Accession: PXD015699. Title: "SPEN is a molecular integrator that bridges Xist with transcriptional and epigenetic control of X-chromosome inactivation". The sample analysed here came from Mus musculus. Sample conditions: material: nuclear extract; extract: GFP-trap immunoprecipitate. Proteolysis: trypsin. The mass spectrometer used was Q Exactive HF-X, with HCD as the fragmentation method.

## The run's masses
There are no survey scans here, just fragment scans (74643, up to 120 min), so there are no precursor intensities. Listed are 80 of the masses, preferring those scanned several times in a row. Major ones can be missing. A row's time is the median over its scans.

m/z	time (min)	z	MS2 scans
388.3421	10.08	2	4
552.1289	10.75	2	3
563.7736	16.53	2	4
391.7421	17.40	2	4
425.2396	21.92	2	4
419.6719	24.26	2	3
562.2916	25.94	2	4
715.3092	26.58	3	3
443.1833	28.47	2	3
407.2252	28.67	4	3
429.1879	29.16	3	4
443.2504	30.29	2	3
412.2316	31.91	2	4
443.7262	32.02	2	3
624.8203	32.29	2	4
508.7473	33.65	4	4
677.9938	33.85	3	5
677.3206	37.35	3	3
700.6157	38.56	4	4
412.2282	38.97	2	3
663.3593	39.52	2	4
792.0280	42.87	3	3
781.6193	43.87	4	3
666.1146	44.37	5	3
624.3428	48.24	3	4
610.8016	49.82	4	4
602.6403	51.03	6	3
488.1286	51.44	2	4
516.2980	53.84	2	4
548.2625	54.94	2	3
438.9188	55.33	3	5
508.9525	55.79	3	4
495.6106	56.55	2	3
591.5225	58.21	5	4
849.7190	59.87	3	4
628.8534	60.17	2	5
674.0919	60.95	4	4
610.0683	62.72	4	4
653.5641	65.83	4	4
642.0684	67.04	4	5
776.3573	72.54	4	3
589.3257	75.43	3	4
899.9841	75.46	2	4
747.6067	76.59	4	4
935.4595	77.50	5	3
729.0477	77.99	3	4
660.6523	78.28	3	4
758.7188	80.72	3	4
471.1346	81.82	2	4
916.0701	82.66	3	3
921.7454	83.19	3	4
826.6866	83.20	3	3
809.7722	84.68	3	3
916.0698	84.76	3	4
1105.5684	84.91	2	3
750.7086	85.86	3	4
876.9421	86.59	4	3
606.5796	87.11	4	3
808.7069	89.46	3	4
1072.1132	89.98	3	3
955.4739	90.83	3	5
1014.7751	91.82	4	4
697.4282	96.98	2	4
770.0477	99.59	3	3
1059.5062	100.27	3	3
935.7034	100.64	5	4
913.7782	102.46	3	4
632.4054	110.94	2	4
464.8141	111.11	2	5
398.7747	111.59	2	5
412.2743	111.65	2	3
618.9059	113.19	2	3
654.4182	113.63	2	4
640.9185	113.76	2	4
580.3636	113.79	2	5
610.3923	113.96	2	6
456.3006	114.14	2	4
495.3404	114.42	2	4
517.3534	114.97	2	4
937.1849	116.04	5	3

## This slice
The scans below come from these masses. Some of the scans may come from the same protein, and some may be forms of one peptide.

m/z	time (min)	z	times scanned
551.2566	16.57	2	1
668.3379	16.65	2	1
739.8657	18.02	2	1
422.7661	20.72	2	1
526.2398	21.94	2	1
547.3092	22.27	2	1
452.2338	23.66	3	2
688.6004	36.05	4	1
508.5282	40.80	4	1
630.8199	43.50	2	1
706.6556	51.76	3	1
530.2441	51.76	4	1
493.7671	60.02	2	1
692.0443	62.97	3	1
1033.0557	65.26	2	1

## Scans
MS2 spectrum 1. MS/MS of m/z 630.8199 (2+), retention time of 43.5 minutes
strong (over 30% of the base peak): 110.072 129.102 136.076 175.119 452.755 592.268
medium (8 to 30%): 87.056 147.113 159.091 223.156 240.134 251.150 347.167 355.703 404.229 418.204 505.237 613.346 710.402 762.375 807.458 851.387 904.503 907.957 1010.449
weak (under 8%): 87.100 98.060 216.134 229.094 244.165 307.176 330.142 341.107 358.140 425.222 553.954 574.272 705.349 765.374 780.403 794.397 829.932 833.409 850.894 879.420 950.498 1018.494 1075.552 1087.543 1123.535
Top hit: unknown

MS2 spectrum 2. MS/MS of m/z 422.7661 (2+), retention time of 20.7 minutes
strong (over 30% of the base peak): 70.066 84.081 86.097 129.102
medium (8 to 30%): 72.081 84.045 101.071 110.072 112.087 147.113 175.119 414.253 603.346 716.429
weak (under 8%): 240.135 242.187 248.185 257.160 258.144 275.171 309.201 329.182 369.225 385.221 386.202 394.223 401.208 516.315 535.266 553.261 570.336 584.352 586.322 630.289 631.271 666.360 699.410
Top hit: KLSLQQK (almost certain)
Peak labels: 129.10 (y_1-H2O), 84.08 (imm K-NH3), 86.10 (imm L/I), 603.35 (y_5), 147.11 (y_1), 716.43 (y_6), 101.07 (imm Q), 414.25 (p-NH3^2), 84.05 (imm Q-NH3), 258.14 (y_2-NH3), 257.16 (y_2-H2O), 275.17 (y_2), 386.20 (y_3-NH3), 385.22 (y_3-H2O), 242.19 (b_2), 329.18 (int. SLQ), 699.41 (y_6-NH3), 586.32 (y_5-NH3), 516.32 (y_4)

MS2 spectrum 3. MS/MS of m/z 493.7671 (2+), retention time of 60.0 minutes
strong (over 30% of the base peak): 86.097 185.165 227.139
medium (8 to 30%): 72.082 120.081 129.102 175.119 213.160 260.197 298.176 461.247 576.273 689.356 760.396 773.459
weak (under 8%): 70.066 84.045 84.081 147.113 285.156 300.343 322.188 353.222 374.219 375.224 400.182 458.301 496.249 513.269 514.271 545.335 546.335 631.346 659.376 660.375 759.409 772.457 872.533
Top hit: [+42.0106]-ALALDSAQR (almost certain)
Peak labels: 86.10 (imm L/I), 227.14 (b_2), 576.27 (y_5), 689.36 (y_6), 298.18 (b_3), 461.25 (y_4), 760.40 (y_7), 175.12 (y_1), 84.05 (imm Q-NH3), 374.22 (y_3)

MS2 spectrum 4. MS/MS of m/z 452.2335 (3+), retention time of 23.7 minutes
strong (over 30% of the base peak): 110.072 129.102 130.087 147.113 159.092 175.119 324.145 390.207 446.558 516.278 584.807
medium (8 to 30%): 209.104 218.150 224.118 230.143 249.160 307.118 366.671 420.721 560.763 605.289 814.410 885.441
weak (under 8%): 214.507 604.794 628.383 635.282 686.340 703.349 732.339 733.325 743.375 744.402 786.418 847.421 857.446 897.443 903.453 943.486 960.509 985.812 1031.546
Top hit: WHALSREEQAK (almost certain)
Peak labels: 159.09 (imm W), 129.10 (y_1-H2O), 446.56 (p-NH3^3), 516.28 (y_9^2), 110.07 (imm H), 324.15 (b_2), 584.81 (y_10^2), 130.09 (y_1-NH3), 147.11 (y_1), 390.21 (y_10^3), 560.76 (b_9-NH3^2), 209.10 (int. HA), 218.15 (y_2), 960.51 (y_8), 1031.55 (y_9), 604.79 (b_10^2), 847.42 (y_7), 743.38 (y_6-NH3), 943.49 (y_8-NH3)

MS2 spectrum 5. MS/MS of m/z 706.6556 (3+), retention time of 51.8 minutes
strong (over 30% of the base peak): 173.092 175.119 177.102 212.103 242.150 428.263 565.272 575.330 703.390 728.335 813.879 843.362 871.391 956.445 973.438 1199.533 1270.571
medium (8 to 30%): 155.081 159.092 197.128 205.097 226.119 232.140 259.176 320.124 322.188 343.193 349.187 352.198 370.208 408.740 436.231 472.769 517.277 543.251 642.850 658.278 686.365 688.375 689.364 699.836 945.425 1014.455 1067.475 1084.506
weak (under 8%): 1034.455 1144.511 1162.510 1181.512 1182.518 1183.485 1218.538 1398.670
Top hit: ATGFDGGNKADQLDYENFR (almost certain)
Peak labels: 843.36 (y_6), 728.34 (y_5), 871.39 (y_15^2), 973.44 (y_17^2), 813.88 (y_14^2), 212.10 (b_3-H2O), 242.15 (int. QL), 956.45 (y_7), 173.09 (b_2), 175.12 (y_1), 1270.57 (y_10), 1199.53 (y_9), 177.10 (int. GF-CO), 565.27 (y_4), 155.08 (b_2-H2O), 1084.51 (y_8), 436.23 (y_3), 205.10 (int. GF), 1067.48 (y_8-NH3), 320.12 (int. GFD), 699.84 (y_11^2), 322.19 (y_2), 1034.46 (b_11), 1162.51 (b_12), 1398.67 (y_11), 1144.51 (b_12-H2O), 1181.51 (y_9-H2O)

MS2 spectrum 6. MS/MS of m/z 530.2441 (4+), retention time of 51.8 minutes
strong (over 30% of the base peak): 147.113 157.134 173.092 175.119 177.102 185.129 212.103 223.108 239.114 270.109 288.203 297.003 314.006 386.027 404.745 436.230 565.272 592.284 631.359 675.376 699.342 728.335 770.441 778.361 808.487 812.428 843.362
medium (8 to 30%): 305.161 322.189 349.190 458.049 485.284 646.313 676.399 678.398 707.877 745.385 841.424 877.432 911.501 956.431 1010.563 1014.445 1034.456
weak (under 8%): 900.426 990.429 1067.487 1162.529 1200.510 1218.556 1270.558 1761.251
The same neutral mass as scan 5, at another charge and at about the same time. Recurring here: that scan's b_11, y_1, y_2, y_3, y_4, y_5, y_6 and y_10.
Top hit: ATGFDGGNKADQLDYENFR (almost certain)
Peak labels: 728.34 (y_5), 175.12 (y_1), 843.36 (y_6), 565.27 (y_4), 436.23 (y_3), 173.09 (b_2), 212.10 (b_3-H2O), 322.19 (y_2), 305.16 (y_2-NH3), 1034.46 (b_11), 1270.56 (y_10), 1067.49 (y_8-NH3)

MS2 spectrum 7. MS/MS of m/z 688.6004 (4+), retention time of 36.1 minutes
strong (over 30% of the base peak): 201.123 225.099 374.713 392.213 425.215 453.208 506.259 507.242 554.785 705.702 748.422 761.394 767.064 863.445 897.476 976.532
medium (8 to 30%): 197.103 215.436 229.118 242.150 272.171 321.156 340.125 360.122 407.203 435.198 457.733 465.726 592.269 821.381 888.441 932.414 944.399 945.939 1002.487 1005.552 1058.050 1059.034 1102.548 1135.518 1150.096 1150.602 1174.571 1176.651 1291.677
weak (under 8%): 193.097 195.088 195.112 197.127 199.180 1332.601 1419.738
Top hit: IDSHPSPSHSSTVKDSLIDLKDSSAK (almost certain)
Peak labels: 863.45 (y_8), 767.06 (y_22^3), 453.21 (b_4), 425.22 (a_4), 225.10 (int. SH), 897.48 (y_17^2), 374.71 (y_7^2), 976.53 (y_9), 507.24 (y_5), 748.42 (y_7), 705.70 (y_20^3), 392.21 (y_4), 201.12 (a_2), 1002.49 (b_19^2), 821.38 (b_8), 888.44 (b_17^2), 435.20 (b_4-H2O), 1058.05 (y_20^2), 1059.03 (b_20^2), 197.10 (int. SH-CO), 229.12 (b_2), 1150.60 (y_22^2+i), 1291.68 (y_12), 1176.65 (y_11), 340.13 (int. DSH), 1150.10 (y_22^2), 1332.60 (b_13)

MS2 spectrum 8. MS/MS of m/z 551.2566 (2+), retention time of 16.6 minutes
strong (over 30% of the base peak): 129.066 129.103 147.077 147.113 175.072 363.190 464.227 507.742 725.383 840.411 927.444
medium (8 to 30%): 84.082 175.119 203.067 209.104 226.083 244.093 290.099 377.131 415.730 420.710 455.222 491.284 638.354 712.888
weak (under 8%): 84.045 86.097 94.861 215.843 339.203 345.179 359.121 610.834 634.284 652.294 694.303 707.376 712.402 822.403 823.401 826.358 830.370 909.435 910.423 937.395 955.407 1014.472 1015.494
Top hit: SSSDSFKSEK (almost certain)
Peak labels: 147.08 (a_2), 175.07 (b_2), 927.44 (y_8), 129.10 (y_1-H2O), 147.11 (y_1), 464.23 (y_8^2), 363.19 (y_3), 507.74 (y_9^2), 725.38 (y_6), 840.41 (y_7), 84.08 (imm K-NH3), 244.09 (b_3-H2O), 638.35 (y_5), 491.28 (y_4), 455.22 (y_8-H2O^2), 203.07 (int. SD), 420.71 (y_7^2), 377.13 (b_4), 290.10 (int. SSD), 909.44 (y_8-H2O), 84.05 (imm E-H2O), 1014.47 (y_9), 359.12 (b_4-H2O), 345.18 (y_3-H2O), 955.41 (b_9), 707.38 (y_6-H2O), 823.40 (y_7-H2O+i), 822.40 (y_7-H2O), 937.40 (b_9-H2O), 910.42 (y_8-NH3), 826.36 (b_8)

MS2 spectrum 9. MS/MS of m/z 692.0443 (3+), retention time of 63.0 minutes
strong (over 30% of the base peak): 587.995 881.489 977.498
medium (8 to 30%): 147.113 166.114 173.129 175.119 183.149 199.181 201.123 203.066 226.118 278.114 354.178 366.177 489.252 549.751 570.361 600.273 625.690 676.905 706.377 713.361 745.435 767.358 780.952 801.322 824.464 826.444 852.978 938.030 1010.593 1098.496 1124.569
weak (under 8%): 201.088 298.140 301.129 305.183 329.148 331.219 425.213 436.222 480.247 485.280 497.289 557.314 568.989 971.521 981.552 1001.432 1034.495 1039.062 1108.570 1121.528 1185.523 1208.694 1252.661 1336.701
Top hit: AEAGIAPQQPTPETLPVINK (highly likely)
Peak labels: 147.11 (y_1), 1010.59 (y_9), 570.36 (y_5), 201.09 (b_2), 497.29 (y_9-NH3^2), 1208.69 (y_11), 329.15 (b_4)

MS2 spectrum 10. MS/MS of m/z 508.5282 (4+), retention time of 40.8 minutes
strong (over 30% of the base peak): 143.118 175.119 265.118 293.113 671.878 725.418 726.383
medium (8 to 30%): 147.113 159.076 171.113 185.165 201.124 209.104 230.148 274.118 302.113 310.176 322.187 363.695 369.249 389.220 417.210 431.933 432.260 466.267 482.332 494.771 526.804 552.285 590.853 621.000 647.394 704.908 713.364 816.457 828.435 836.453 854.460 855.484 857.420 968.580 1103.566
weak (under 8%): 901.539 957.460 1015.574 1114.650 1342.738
Top hit: GLSSDTKPMVNLDKLKER (highly likely)
Peak labels: 143.12 (a_2), 671.88 (y_11^2), 175.12 (y_1), 171.11 (b_2), 621.00 (y_16^3), 432.26 (y_3), 230.15 (a_3), 1015.57 (y_8), 901.54 (y_7), 1114.65 (y_9), 1342.74 (y_11)

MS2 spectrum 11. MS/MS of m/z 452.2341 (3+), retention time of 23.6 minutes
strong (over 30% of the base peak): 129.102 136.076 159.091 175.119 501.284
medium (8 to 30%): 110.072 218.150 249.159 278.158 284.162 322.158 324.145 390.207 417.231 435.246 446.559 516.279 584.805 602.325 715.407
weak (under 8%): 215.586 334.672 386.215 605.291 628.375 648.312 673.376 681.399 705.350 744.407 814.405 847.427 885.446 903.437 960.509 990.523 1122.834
Same precursor as scan 4 and at about the same time. Recurring here: scan 4's b_2, y_2, y_7, y_8, y_9^2, y_10^2 and y_10^3.
Top hit: WHALSREEQAK (almost certain)
Peak labels: 129.10 (y_1-H2O), 159.09 (imm W), 110.07 (imm H), 446.56 (p-NH3^3), 516.28 (y_9^2), 584.81 (y_10^2), 324.15 (b_2), 390.21 (y_10^3), 218.15 (y_2), 960.51 (y_8), 847.43 (y_7)

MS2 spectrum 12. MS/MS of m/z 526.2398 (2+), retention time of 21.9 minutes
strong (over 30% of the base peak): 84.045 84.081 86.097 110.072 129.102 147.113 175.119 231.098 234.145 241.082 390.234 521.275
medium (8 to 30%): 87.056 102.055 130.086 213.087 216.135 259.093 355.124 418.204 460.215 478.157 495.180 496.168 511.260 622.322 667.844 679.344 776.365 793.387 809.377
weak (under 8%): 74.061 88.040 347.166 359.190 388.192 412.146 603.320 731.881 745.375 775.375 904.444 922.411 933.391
Top hit: EENGTMGVSK (almost certain)
Peak labels: 129.10 (y_1-H2O), 234.15 (y_2), 390.23 (y_4), 147.11 (y_1), 231.10 (a_2), 84.08 (imm K-NH3), 84.05 (imm E-H2O), 241.08 (b_2-H2O), 521.28 (y_5), 102.06 (a_1), 793.39 (y_8), 130.09 (y_1-NH3), 679.34 (y_7), 355.12 (b_3-H2O), 216.14 (y_2-H2O), 622.32 (y_6), 87.06 (imm N), 259.09 (b_2), 776.37 (y_8-NH3), 412.15 (b_4-H2O), 388.19 (y_8-H2O^2), 74.06 (imm T), 775.38 (y_8-H2O)

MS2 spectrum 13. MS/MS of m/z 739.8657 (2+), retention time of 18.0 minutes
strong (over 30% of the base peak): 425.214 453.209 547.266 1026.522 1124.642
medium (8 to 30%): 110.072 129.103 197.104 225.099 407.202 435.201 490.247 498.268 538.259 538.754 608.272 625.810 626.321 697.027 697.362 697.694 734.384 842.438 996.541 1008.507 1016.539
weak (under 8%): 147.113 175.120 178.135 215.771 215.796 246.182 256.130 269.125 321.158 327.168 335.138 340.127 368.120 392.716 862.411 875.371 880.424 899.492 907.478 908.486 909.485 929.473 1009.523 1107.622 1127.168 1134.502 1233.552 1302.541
Top hit: IDSHPSPSHSSTVK (highly likely)
Peak labels: 1026.52 (y_10), 425.21 (a_4), 453.21 (b_4), 110.07 (imm H), 842.44 (y_8), 608.27 (b_12-H2O^2), 625.81 (y_12^2), 435.20 (b_4-H2O), 129.10 (y_1-H2O), 1008.51 (y_10-H2O), 147.11 (y_1), 929.47 (y_9), 246.18 (y_2), 340.13 (int. DSH), 1233.55 (b_12)

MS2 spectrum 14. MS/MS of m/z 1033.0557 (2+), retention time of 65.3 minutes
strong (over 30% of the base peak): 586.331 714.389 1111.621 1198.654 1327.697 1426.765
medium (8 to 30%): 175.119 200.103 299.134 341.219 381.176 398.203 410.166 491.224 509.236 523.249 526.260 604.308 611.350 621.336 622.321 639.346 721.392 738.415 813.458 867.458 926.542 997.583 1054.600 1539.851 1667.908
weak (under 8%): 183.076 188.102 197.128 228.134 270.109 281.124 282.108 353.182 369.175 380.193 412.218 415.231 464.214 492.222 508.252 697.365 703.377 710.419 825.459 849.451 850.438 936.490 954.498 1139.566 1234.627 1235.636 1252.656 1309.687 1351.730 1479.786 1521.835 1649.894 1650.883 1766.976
Top hit: LSGHRGLQWASLRFSGHR (less likely)
Peak labels: 175.12 (y_1)

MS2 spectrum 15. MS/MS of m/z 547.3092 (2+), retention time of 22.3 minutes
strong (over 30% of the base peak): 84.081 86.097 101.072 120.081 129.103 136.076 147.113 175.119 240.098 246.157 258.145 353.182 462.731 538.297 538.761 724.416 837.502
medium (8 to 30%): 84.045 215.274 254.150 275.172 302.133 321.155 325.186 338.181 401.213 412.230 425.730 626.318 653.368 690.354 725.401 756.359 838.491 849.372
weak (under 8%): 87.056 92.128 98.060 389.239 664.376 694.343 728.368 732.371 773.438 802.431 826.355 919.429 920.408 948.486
Top hit: QQLAQLHQK (almost certain)
Peak labels: 86.10 (imm L/I), 538.30 (p-H2O^2), 129.10 (y_1-H2O), 147.11 (y_1), 240.10 (b_2-NH3), 101.07 (a_1), 353.18 (b_3-NH3), 837.50 (y_7), 258.15 (y_2-NH3), 84.08 (imm K-NH3), 724.42 (y_6), 412.23 (y_3), 275.17 (y_2), 84.05 (imm Q-NH3), 653.37 (y_5), 664.38 (b_6-H2O), 802.43 (b_7-NH3)

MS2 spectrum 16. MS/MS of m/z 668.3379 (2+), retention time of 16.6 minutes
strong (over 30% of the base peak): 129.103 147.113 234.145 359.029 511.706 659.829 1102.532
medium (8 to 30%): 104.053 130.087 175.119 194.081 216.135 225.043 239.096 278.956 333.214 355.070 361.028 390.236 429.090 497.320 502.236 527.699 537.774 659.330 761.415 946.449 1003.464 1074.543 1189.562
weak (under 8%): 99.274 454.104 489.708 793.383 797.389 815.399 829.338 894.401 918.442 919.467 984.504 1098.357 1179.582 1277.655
Compared with scan 12, the neutral mass is about 284.20 Da heavier. The peaks in common include that scan's y_1, y_2, y_4 and y_8.
Top hit: RKEENGTMGVSK (almost certain)
Peak labels: 234.15 (y_2), 1102.53 (b_10), 129.10 (y_1-H2O), 147.11 (y_1), 659.83 (p-NH3^2), 659.33 (p-H2O^2), 1074.54 (a_10), 216.14 (y_2-H2O), 390.24 (y_4), 1003.46 (b_9), 130.09 (y_1-NH3), 946.45 (b_8), 333.21 (y_3), 1189.56 (b_11), 502.24 (b_9^2), 104.05 (imm M), 793.38 (y_8), 815.40 (b_7), 918.44 (a_8), 797.39 (b_7-H2O)

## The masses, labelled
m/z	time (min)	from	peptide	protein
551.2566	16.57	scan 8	SSSDSFKSEK	Thoc2
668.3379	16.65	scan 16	RKEENGTMGVSK	Thoc2
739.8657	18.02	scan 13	IDSHPSPSHSSTVK	Thoc2
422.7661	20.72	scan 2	KLSLQQK	Htatsf1
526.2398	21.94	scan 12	EENGTMGVSK	Thoc2
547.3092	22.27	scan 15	QQLAQLHQK	Epc2
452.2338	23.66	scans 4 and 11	WHALSREEQAK	Lef1 (or a close relative)
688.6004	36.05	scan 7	IDSHPSPSHSSTVKDSLIDLKDSSAK	Thoc2
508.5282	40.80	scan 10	GLSSDTKPMVNLDKLKER	Sarnp
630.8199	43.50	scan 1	unlabelled	-
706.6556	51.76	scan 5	ATGFDGGNKADQLDYENFR	Thoc2
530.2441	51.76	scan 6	ATGFDGGNKADQLDYENFR	Thoc2
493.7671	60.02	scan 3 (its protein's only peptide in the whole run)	[+42.0106]-ALALDSAQR	Zscan26 (rests on one peptide)
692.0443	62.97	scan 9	AEAGIAPQQPTPETLPVINK	Epc2
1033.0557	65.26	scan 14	LSGHRGLQWASLRFSGHR (only a guess)	-

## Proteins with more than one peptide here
- Scans 5, 6, 7, 8, 12, 13 and 16: 6 peptides of THO complex subunit 2 (Thoc2, B1AZI6). These scans cover residues 1076-1094, 1412-1437, 1500-1511 and 1541-1550 of its 1594 residues.
- Scans 9 and 15: 2 peptides of Enhancer of polycomb homolog 2 (Epc2, Q8C0I4). These scans cover residues 343-362 and 597-605 of its 808 residues.